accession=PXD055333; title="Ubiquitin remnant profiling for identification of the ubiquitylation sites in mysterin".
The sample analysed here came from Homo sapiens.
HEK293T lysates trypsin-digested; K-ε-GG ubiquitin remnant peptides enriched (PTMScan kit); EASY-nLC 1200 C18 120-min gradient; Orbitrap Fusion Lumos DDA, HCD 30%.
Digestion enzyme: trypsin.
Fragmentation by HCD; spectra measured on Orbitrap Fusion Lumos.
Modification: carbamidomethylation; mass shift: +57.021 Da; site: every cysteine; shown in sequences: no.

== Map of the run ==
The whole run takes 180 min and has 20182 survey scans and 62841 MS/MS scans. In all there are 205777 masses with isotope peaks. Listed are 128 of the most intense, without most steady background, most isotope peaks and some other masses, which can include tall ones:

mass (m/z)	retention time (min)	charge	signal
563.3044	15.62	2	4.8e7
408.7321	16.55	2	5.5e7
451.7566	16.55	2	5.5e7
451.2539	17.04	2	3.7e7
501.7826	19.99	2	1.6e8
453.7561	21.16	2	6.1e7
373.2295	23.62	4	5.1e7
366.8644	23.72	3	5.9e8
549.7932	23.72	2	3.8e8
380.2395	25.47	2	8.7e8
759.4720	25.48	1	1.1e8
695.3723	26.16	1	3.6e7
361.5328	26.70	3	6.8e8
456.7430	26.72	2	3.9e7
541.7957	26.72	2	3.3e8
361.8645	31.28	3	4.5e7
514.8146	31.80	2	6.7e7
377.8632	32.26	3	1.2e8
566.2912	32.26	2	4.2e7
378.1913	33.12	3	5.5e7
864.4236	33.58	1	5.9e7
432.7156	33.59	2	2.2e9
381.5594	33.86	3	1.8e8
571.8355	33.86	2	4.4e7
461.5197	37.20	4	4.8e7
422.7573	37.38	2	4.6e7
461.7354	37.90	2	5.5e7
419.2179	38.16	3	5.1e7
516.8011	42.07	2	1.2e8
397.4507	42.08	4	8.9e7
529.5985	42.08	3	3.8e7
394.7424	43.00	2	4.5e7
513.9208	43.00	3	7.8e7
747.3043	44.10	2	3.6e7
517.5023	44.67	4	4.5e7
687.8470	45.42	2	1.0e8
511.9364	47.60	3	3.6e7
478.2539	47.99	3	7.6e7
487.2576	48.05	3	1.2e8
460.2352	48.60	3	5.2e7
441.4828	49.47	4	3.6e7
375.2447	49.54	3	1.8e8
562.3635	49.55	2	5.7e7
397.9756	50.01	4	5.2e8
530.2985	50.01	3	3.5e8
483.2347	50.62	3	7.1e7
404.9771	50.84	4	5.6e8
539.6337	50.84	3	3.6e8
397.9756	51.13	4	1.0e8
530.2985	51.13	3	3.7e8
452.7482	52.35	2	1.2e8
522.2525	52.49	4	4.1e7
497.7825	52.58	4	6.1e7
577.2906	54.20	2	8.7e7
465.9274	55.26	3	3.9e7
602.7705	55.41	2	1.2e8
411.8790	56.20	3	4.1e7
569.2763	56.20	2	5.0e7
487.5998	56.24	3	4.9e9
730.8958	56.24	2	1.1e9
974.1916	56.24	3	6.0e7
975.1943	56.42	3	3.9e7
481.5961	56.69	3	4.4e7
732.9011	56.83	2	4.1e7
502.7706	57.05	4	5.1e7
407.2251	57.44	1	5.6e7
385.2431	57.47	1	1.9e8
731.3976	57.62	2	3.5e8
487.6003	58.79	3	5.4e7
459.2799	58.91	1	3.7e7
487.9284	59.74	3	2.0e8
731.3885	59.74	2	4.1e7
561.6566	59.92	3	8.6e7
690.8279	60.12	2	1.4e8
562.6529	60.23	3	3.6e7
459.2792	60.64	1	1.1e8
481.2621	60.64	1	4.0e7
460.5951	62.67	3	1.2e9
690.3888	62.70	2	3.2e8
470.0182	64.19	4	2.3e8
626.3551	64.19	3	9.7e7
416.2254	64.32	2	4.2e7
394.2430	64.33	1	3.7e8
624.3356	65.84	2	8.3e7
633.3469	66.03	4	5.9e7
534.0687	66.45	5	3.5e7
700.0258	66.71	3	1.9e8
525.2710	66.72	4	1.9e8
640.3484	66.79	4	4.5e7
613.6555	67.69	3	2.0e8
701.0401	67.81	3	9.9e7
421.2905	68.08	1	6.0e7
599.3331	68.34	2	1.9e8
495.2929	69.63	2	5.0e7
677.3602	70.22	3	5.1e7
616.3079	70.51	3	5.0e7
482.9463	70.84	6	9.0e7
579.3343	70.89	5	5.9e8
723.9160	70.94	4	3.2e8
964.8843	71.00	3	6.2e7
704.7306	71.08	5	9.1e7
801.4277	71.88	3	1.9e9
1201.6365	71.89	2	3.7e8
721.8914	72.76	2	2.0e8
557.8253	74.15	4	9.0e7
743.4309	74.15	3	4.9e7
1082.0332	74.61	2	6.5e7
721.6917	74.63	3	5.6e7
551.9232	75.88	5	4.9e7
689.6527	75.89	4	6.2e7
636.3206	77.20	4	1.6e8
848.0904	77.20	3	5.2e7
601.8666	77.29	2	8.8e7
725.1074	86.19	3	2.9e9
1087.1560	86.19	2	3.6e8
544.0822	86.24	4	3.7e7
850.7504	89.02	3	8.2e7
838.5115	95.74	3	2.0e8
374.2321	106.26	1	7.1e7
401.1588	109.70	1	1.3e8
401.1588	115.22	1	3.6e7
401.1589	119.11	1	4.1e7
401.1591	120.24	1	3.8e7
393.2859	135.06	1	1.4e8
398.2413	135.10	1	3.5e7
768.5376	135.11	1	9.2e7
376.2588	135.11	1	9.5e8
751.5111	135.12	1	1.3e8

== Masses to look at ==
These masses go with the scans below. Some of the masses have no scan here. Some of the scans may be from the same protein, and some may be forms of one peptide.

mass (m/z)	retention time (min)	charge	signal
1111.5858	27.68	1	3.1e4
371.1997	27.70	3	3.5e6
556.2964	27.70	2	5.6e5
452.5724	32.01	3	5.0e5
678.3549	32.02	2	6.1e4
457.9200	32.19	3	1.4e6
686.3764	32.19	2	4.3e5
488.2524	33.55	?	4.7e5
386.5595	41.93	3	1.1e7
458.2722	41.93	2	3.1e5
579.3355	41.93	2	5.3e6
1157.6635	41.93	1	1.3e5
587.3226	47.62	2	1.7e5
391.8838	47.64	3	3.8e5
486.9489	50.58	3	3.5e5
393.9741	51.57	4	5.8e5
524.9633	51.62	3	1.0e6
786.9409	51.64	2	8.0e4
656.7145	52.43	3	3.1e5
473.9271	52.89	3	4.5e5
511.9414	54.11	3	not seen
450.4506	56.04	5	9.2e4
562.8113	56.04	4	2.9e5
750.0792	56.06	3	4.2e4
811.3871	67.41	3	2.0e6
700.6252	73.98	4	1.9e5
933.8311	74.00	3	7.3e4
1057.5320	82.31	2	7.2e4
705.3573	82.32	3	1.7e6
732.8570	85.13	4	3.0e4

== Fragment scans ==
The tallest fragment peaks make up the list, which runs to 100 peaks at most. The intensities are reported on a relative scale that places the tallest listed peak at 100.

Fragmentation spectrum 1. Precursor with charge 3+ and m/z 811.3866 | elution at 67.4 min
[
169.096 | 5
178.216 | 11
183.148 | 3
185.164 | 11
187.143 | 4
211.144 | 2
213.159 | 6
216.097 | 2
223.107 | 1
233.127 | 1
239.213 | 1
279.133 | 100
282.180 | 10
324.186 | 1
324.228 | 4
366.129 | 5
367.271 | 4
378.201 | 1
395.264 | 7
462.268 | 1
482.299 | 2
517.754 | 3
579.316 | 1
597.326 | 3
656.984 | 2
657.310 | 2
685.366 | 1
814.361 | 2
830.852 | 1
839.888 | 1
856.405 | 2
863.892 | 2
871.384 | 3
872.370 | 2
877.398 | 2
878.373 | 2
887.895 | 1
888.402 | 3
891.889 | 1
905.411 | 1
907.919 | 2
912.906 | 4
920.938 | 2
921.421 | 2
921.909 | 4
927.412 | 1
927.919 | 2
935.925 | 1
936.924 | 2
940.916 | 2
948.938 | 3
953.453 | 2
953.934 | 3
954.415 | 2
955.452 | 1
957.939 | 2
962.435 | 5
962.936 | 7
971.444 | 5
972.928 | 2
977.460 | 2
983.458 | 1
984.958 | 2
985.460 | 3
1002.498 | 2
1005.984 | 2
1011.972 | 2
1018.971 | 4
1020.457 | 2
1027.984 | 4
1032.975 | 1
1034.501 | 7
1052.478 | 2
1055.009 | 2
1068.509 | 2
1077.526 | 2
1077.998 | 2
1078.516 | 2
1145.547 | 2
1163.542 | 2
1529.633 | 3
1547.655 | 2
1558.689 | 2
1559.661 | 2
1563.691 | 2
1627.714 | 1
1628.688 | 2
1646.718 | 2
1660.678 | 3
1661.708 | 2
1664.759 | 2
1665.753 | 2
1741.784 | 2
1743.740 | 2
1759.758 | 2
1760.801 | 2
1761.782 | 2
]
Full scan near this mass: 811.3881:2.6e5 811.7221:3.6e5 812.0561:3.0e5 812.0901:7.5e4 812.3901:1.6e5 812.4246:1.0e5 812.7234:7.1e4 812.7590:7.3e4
Fragment annotation:
mz,ion
517.754,b8++
877.398,y14-NH3++
912.906,y15-NH3++
921.421,b7
977.460,b15++
1034.501,b8
1077.998,b17++
Top candidate: YK(gg)NAAQMLTRDRDFENSMK [low, 60%]
Source protein: Diacylglycerol kinase kappa (DGKK, Q5KSL6), if the peptide is right

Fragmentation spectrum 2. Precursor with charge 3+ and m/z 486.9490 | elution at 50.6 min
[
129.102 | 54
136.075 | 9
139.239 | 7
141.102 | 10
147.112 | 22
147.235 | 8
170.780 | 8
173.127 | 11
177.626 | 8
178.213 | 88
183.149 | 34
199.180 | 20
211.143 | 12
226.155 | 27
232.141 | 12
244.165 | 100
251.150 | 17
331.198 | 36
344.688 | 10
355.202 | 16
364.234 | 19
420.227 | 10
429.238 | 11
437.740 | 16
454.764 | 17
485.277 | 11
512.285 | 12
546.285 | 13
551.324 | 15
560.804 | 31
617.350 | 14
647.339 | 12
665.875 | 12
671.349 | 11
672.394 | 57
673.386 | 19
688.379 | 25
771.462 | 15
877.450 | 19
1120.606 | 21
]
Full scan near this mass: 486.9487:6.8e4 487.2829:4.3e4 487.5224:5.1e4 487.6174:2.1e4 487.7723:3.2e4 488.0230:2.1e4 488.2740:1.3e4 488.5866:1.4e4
Fragment annotation:
mz,ion
129.102,y1-H2O
147.112,y1
183.149,PL-CO internal
211.143,PL internal
226.155,b2
244.165,y2
344.688,b6++
355.202,y3-H2O
429.238,b8-NH3++
437.740,b8++
454.764,y8++
485.277,b9-H2O++
512.285,y9++
551.324,b5
560.804,y10++
617.350,y11++
665.875,y12++
671.349,b6-NH3
672.394,y6
688.379,b6
771.462,y7
1120.606,y10
Top candidate: KPLPDHVSIVEPK [high, 99%]
Source protein: Small ribosomal subunit protein uS3 (RPS3, P23396)

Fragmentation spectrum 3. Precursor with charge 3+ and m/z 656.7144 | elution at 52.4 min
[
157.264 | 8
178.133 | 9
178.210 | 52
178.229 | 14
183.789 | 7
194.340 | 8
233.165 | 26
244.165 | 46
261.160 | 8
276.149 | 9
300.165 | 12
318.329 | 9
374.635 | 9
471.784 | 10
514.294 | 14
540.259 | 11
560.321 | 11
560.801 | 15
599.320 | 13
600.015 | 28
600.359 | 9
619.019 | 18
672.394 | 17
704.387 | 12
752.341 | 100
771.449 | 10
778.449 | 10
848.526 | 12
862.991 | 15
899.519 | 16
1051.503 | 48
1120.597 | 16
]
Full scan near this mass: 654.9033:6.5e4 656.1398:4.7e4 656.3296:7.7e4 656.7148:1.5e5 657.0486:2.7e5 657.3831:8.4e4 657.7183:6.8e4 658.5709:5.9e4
Relative to scan 2, this peptide measures about 509.30 Da heavier. The peaks in common include scan 2's y2, y6, y7, y10 and y10++.
Fragment annotation:
mz,ion
244.165,y2
560.801,y10++
619.019,y16+++
672.394,y6
771.449,y7
848.526,b7
862.991,b15++
899.519,y15++
1120.597,y10
Top candidate: IGPK(gg)KPLPDHVSIVEPK [medium, 70%] / IGPKK(gg)PLPDHVSIVEPK [very low, 15%]
Source protein: Small ribosomal subunit protein uS3 (RPS3, P23396)

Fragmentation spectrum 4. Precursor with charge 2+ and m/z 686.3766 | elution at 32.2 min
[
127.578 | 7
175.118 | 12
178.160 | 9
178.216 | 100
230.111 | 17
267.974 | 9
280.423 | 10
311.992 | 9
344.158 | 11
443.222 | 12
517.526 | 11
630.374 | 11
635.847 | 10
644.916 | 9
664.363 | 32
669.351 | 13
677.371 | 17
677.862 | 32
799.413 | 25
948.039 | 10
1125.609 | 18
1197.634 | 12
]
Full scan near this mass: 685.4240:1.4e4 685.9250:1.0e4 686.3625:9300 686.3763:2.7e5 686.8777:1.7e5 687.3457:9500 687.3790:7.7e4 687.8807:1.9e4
Fragment annotation:
mz,ion
175.118,y1
230.111,b2
344.158,b3
443.222,b4
630.374,y4
635.847,y10++
677.371,precursor-H2O++
677.862,precursor-NH3++
799.413,y6-NH3
1125.609,y9-NH3
1197.634,b10
Top candidate: TQNVLGEK(gg)GRR [high, 99%]
Source protein: Small ribosomal subunit protein uS3 (RPS3, P23396)

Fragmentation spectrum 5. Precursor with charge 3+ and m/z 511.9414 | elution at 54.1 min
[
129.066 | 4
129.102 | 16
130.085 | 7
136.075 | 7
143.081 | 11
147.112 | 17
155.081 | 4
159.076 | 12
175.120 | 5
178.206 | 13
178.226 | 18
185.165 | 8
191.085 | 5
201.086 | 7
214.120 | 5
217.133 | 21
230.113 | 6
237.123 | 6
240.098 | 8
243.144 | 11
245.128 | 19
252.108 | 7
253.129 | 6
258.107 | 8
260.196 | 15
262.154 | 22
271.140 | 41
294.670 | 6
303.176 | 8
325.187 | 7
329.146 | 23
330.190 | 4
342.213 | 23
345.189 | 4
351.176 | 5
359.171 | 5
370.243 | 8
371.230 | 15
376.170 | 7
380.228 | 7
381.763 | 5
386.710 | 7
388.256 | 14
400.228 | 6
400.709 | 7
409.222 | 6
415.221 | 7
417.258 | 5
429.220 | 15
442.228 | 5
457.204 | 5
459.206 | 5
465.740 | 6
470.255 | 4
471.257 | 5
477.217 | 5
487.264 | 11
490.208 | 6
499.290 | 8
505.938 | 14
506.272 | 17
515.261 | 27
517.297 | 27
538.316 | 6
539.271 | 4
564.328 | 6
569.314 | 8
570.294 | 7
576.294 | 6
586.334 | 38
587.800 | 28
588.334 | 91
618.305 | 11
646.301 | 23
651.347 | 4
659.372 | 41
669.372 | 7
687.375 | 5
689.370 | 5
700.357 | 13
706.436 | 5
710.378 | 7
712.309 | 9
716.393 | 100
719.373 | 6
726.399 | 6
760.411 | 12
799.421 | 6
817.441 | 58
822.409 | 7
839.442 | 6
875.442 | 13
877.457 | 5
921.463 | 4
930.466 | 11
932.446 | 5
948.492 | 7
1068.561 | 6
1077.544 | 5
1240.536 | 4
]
Fragment annotation:
mz,ion
129.066,GA internal
129.102,y1-H2O
130.085,y1-NH3
143.081,AA internal
147.112,y1
159.076,TG internal
201.086,AE internal
217.133,PF-CO internal
230.113,TGA internal
240.098,EQ-H2O internal
245.128,PF internal
258.107,EQ internal
260.196,y2
294.670,y5++
325.187,b2-NH3
329.146,AEQ internal
330.190,y6++
342.213,b2
370.243,y3-H2O
371.230,y3-NH3
376.170,PFM internal
388.256,y3
400.709,b6-H2O++
409.222,y8++
429.220,b7-H2O++
442.228,AEQI internal
465.740,y9-H2O++
477.217,PFMT internal
487.264,K(gg)PF internal
499.290,y4-H2O
505.938,precursor-H2O+++
506.272,precursor-H2O+++ iso1
517.297,y4
539.271,y10-H2O++
569.314,b4-NH3
586.334,b4
587.800,y11-H2O++
588.334,y5
618.305,K(gg)PFM internal
659.372,y6
716.393,y7
817.441,y8
875.442,b7
930.466,y9-H2O
1077.544,y10-H2O
Top candidate: VK(gg)PFMTGAAEQIK [high, 99%]
Source protein: Translationally-controlled tumor protein (TPT1, P13693) (or a close relative)

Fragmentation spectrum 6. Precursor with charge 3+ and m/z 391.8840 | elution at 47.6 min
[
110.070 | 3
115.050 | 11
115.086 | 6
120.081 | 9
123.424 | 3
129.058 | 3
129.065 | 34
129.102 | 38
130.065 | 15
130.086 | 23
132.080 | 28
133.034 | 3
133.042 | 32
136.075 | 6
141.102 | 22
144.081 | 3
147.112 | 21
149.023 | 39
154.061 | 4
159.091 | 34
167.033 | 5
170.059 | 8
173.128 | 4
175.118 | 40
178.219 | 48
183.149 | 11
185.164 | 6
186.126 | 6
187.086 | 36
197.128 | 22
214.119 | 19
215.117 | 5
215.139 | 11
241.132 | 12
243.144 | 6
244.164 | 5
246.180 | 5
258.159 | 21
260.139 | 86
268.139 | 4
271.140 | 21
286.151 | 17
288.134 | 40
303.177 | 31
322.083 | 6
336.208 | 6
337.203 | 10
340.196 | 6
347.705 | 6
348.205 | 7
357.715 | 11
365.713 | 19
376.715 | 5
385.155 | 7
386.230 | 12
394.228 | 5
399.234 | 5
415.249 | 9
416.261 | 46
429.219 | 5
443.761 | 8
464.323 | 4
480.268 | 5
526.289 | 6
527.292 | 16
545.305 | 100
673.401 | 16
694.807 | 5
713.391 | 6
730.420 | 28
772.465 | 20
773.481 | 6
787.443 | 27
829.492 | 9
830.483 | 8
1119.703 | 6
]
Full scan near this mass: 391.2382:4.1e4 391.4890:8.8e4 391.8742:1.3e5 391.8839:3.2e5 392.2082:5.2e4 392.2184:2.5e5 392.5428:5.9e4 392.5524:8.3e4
Fragment annotation:
mz,ion
159.091,imm W
175.118,y1
260.139,a2
286.151,y2-NH3
288.134,b2
303.177,y2
394.228,y5++
399.234,y3-NH3
416.261,y3
443.761,y6++
527.292,y4-H2O
545.305,y4
787.443,y5
Top candidate: TWVK(gg)ELQR [high, 99%]
Source protein: Ras-related protein Rab-5B (RAB5B, P61020)

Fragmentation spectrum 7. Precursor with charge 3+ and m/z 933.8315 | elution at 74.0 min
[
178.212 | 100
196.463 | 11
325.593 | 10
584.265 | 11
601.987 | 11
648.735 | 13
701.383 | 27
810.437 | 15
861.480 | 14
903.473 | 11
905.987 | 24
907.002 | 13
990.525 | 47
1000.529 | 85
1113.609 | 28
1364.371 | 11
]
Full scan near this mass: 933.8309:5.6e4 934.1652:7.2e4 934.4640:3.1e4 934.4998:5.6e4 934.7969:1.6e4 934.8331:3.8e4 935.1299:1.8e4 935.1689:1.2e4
Fragment annotation:
mz,ion
584.265,EPK(gg)D internal
701.383,y6
810.437,PK(gg)DEIL internal
861.480,b8
903.473,y8
990.525,b9
1000.529,y9
1113.609,y10
Top candidate: LPDHVSIVEPK(gg)DEILPTTPISEQK [fairly high, 90%]
Source protein: Small ribosomal subunit protein uS3 (RPS3, P23396)

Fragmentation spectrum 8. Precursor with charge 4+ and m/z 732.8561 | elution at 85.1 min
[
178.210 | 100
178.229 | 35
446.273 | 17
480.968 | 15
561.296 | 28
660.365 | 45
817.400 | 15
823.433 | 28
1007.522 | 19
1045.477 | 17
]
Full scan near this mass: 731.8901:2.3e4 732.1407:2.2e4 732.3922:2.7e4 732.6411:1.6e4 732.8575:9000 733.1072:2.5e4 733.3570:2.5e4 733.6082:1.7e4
Fragment annotation:
mz,ion
446.273,y4
561.296,y5
660.365,y6
823.433,y7
Top candidate: SMK(gg)FVDGLMIHSGDPVNYYVDTAVR [low, 60%]
Source protein: Small ribosomal subunit protein uS3 (RPS3, P23396), if the peptide is right

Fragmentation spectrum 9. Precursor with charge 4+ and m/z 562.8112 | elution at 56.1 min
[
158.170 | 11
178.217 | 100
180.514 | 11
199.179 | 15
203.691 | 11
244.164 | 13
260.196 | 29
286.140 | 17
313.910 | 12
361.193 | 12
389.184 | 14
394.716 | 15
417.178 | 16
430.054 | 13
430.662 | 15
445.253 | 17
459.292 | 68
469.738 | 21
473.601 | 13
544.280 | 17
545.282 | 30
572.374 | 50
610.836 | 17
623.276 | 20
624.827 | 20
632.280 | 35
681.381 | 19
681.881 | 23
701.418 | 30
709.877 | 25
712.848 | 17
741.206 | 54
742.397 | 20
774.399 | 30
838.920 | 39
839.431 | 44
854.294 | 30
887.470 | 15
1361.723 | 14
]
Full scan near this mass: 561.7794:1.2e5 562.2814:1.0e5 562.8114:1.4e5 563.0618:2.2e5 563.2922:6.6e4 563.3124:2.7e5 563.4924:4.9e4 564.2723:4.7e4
Fragment annotation:
mz,ion
260.196,y2
459.292,y4
473.601,b11+++
572.374,y5
624.827,b9++
681.381,b10++
681.881,b10++ iso1
701.418,y6
709.877,b11++
774.399,b12++
838.920,b13++
887.470,y8
1361.723,b10
Top candidate: VQQM(ox)HRPK(gg)LIGEELAQLK [fairly high, 90%]
Source protein: Ataxin-3 (ATXN3, P54252)

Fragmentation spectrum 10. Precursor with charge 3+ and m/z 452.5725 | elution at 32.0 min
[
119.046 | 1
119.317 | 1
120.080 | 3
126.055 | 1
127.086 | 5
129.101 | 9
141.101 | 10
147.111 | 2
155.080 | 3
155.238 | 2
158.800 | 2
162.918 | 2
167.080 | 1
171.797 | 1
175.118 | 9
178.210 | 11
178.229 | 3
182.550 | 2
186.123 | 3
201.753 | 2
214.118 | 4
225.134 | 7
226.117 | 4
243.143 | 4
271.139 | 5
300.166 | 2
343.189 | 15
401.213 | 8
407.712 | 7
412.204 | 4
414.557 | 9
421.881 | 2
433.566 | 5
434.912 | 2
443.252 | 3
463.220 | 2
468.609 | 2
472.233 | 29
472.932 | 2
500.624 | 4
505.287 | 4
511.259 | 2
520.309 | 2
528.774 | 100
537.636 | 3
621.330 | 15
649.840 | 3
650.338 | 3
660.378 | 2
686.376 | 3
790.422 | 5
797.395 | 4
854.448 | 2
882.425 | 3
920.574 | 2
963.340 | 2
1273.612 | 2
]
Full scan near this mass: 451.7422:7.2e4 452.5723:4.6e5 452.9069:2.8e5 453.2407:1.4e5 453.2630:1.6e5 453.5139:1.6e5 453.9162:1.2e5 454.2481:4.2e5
Fragment annotation:
mz,ion
175.118,y1
300.166,b2
343.189,y5++
401.213,y3
407.712,y6++
433.566,y9+++
463.220,y7-H2O++
472.233,y7++
511.259,EQRP internal
528.774,y8++
649.840,y9++
650.338,y9++ iso1
797.395,y6-NH3
Top candidate: GK(gg)LEEQRPER [high, 99%]
Source protein: Translationally-controlled tumor protein (TPT1, P13693)

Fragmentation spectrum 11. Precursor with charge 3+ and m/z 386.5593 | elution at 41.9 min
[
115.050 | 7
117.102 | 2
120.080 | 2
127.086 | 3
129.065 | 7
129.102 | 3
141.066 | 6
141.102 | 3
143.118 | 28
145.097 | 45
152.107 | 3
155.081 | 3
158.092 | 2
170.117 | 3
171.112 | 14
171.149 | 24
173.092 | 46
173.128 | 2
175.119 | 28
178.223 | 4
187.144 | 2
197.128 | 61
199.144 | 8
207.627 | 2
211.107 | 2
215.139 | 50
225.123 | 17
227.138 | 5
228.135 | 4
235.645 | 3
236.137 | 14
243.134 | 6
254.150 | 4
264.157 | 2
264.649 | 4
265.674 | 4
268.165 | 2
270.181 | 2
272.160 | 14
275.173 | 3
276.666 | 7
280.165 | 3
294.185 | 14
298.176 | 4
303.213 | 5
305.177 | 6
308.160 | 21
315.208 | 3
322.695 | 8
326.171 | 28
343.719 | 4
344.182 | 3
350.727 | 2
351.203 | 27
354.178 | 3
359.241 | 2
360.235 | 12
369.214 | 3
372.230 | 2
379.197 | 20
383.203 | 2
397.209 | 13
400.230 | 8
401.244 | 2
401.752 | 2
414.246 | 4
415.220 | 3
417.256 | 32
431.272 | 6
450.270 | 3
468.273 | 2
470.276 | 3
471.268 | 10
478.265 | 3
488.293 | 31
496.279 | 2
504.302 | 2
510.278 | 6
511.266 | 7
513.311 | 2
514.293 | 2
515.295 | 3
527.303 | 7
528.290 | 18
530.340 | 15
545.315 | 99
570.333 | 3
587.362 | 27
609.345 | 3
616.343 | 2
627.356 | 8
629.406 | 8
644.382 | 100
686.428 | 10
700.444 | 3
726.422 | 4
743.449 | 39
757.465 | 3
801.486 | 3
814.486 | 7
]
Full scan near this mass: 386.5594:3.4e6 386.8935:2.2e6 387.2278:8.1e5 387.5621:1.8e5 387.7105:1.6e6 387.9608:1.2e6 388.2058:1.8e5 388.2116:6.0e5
Fragment annotation:
mz,ion
143.118,AV-CO internal
145.097,TA-CO internal
155.081,TA-H2O internal
158.092,y1-NH3
171.112,AV internal
171.149,VV-CO internal
173.092,TA internal
175.119,y1
199.144,VV internal
215.139,a2
225.123,b2-H2O
228.135,VQ internal
243.134,b2
254.150,TAV-H2O internal
264.649,y3-NH3++
270.181,AVV internal
272.160,TAV internal
322.695,y4++
326.171,b3-H2O
344.182,b3
372.230,y5++
397.209,b4-H2O
400.230,y2-NH3
415.220,b4
417.256,y2
496.279,b5-H2O
527.303,y3-H2O
528.290,y3-NH3
545.315,y3
627.356,y4-NH3
644.382,y4
726.422,y5-NH3
743.449,y5
814.486,y6
Top candidate: ELTAVVQK(gg)R [high, 99%]
Source protein: Small ribosomal subunit protein uS3 (RPS3, P23396)

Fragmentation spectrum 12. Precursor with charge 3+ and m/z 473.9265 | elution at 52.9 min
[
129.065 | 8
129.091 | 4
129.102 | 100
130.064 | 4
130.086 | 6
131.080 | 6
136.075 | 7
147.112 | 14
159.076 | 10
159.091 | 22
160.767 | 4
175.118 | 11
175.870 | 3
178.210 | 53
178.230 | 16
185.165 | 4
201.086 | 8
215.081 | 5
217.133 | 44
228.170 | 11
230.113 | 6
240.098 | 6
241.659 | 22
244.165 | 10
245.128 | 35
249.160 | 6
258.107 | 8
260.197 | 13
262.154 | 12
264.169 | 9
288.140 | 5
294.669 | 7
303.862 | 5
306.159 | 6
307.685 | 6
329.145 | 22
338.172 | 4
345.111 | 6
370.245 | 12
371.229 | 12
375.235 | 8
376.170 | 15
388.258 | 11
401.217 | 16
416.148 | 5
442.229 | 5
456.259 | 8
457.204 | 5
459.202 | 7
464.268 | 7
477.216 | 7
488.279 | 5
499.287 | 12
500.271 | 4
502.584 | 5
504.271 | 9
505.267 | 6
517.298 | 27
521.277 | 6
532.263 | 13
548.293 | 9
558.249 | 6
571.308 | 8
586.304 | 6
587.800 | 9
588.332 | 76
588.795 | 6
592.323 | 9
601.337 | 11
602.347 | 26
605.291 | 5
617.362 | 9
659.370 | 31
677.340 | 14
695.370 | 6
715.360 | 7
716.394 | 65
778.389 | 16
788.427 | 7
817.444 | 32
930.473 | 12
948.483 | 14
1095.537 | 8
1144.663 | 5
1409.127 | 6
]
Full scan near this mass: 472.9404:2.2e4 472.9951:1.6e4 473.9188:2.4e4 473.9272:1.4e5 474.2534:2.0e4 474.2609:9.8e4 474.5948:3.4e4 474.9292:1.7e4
Compared with scan 5, this peptide measures about 114.04 Da lighter. Recurring here: scan 5's y2, y3, y4, y5, y5++, y6, y7 and y8. Shifted by that mass: scan 5's b2 to 228.170.
Fragment annotation:
mz,ion
129.102,y1-H2O
130.086,y1-NH3
147.112,y1
228.170,b2
230.113,TGA internal
260.197,y2
294.669,y5++
329.145,AEQ internal
370.245,y3-H2O
371.229,y3-NH3
376.170,PFM internal
388.258,y3
442.229,AEQI internal
477.216,PFMT internal
499.287,y4-H2O
500.271,y4-NH3
517.298,y4
571.308,y5-NH3
586.304,b5-NH3
587.800,y11-H2O++
588.332,y5
659.370,y6
716.394,y7
817.444,y8
930.473,y9-H2O
948.483,y9
1095.537,y10
Top candidate: VKPFMTGAAEQIK [high, 99%]
Source protein: Translationally-controlled tumor protein (TPT1, P13693) (or a close relative)

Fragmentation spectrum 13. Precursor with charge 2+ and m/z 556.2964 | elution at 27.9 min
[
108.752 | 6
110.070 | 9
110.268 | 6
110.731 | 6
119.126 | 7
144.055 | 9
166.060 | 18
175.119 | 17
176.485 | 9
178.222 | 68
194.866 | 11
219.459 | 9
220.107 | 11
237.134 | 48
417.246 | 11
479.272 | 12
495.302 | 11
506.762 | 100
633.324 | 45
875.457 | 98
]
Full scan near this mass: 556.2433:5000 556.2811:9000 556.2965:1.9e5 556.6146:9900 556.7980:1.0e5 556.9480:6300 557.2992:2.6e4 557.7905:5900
Fragment annotation:
mz,ion
110.070,imm H
175.119,y1
237.134,b2
417.246,y3
479.272,b3
506.762,y7++
633.324,y5
875.457,y6
Top candidate: VHK(gg)TDLER [high, 99%]
Source protein: Ataxin-3 (ATXN3, P54252)

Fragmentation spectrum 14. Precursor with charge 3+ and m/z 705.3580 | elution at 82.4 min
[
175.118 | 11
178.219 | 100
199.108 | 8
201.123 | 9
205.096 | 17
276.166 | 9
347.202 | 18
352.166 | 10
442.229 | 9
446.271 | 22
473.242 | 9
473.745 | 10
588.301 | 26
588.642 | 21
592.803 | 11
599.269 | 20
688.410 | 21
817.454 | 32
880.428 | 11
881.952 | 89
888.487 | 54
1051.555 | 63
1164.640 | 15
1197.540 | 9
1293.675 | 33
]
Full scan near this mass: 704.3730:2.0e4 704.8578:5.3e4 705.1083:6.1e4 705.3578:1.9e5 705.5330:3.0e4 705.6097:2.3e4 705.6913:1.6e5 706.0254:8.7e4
Fragment annotation:
mz,ion
175.118,y1
205.096,b2
276.166,y2
347.202,y3
352.166,b3
446.271,y4
588.301,y15+++
599.269,PEGSVE internal
688.410,y5
817.454,y6
881.952,y15++
888.487,y7
1051.555,y8
1164.640,y9
1293.675,y10
Top candidate: FGFPEGSVELYAEK(gg)VATR [high, 99%]
Source protein: Small ribosomal subunit protein uS3 (RPS3, P23396)

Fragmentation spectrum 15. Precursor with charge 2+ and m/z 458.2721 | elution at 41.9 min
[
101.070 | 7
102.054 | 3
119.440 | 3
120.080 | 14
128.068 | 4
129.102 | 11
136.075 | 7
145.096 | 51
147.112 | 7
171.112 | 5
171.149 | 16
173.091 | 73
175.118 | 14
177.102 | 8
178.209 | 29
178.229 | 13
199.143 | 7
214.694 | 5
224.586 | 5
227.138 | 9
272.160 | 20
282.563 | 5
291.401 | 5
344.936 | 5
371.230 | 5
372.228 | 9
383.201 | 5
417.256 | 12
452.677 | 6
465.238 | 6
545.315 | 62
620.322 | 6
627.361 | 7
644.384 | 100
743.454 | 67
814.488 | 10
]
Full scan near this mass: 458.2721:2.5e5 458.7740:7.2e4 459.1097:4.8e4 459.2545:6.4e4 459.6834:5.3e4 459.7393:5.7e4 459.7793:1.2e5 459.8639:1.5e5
Relative to scan 11, the neutral mass is about 242.13 Da lighter. The two peak together, so the shorter may have broken off the longer in the ion source. The peaks in common include that scan's y1, y2, y3, y4, y5, y5++ and y6. Moved by the same mass: that scan's b4 to 173.091 (b2 here).
Fragment annotation:
mz,ion
101.070,imm Q
145.096,a2
171.112,AV internal
171.149,VV-CO internal
173.091,b2
175.118,y1
199.143,VV internal
272.160,b3
371.230,b4
372.228,y5++
417.256,y2
545.315,y3
627.361,y4-NH3
644.384,y4
743.454,y5
814.488,y6
Top candidate: TAVVQK(gg)R [high, 99%]
Source protein: Small ribosomal subunit protein uS3 (RPS3, P23396)

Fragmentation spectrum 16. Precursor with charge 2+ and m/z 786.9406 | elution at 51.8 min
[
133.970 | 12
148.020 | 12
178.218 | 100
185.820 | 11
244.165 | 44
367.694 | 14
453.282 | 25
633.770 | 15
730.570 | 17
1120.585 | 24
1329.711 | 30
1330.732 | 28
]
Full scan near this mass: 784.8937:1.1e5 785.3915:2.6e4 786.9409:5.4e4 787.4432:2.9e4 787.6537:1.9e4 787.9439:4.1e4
Fragment annotation:
mz,ion
244.165,y2
453.282,b3
1329.711,b11
1330.732,y12
Top candidate: K(gg)PLPDHVSIVEPK [fairly high, 90%]
Source protein: Small ribosomal subunit protein uS3 (RPS3, P23396)

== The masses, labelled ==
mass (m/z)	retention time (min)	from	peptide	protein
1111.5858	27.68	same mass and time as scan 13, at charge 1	VHK(gg)TDLER	ATXN3
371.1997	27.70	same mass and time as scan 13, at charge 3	VHK(gg)TDLER	ATXN3
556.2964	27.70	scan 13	VHK(gg)TDLER	ATXN3
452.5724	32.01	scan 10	GK(gg)LEEQRPER	TPT1
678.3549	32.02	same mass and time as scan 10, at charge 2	GK(gg)LEEQRPER	TPT1
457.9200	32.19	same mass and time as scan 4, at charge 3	TQNVLGEK(gg)GRR	RPS3
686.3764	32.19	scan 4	TQNVLGEK(gg)GRR	RPS3
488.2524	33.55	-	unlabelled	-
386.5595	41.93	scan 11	ELTAVVQK(gg)R	RPS3
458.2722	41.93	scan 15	TAVVQK(gg)R	RPS3
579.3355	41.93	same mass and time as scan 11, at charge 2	ELTAVVQK(gg)R	RPS3
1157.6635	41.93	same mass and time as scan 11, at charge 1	ELTAVVQK(gg)R	RPS3
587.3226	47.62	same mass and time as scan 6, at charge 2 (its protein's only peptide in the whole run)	TWVK(gg)ELQR	RAB5B (rests on one peptide)
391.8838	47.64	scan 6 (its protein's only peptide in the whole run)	TWVK(gg)ELQR	RAB5B (rests on one peptide)
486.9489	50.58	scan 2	KPLPDHVSIVEPK	RPS3
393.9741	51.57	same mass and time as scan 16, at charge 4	K(gg)PLPDHVSIVEPK	RPS3
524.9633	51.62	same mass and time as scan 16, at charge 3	K(gg)PLPDHVSIVEPK	RPS3
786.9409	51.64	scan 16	K(gg)PLPDHVSIVEPK	RPS3
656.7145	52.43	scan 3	IGPK(gg)KPLPDHVSIVEPK (site uncertain)	RPS3
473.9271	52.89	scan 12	VKPFMTGAAEQIK	TPT1 (or a close relative)
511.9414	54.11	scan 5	VK(gg)PFMTGAAEQIK	TPT1 (or a close relative)
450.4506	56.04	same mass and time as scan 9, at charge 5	VQQM(ox)HRPK(gg)LIGEELAQLK	ATXN3
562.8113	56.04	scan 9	VQQM(ox)HRPK(gg)LIGEELAQLK	ATXN3
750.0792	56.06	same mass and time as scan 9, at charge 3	VQQM(ox)HRPK(gg)LIGEELAQLK	ATXN3
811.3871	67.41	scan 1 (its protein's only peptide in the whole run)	YK(gg)NAAQMLTRDRDFENSMK (uncertain)	DGKK, if the peptide is right (rests on one peptide)
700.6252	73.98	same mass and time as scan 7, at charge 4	LPDHVSIVEPK(gg)DEILPTTPISEQK	RPS3
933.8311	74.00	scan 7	LPDHVSIVEPK(gg)DEILPTTPISEQK	RPS3
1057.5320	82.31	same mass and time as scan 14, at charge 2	FGFPEGSVELYAEK(gg)VATR	RPS3
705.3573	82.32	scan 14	FGFPEGSVELYAEK(gg)VATR	RPS3
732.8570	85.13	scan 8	SMK(gg)FVDGLMIHSGDPVNYYVDTAVR (uncertain)	RPS3, if the peptide is right

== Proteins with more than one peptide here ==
- Scans 2, 3, 4, 7, 11, 14, 15 and 16: 7 peptides of Small ribosomal subunit protein uS3 (RPS3, P23396). These scans cover residues 55-65, 68-94 and 198-227 of its 243 residues. Scan 8 may belong here too.
- Scans 5, 10 and 12: 2 peptides of Translationally-controlled tumor protein (TPT1, P13693). These scans cover residues 101-123 of its 172 residues. 1 of the peptides could also come from a close relative.
- Scans 9 and 13: 2 peptides of Ataxin-3 (ATXN3, P54252). These scans cover residues 183-200 and 204-211 of its 361 residues.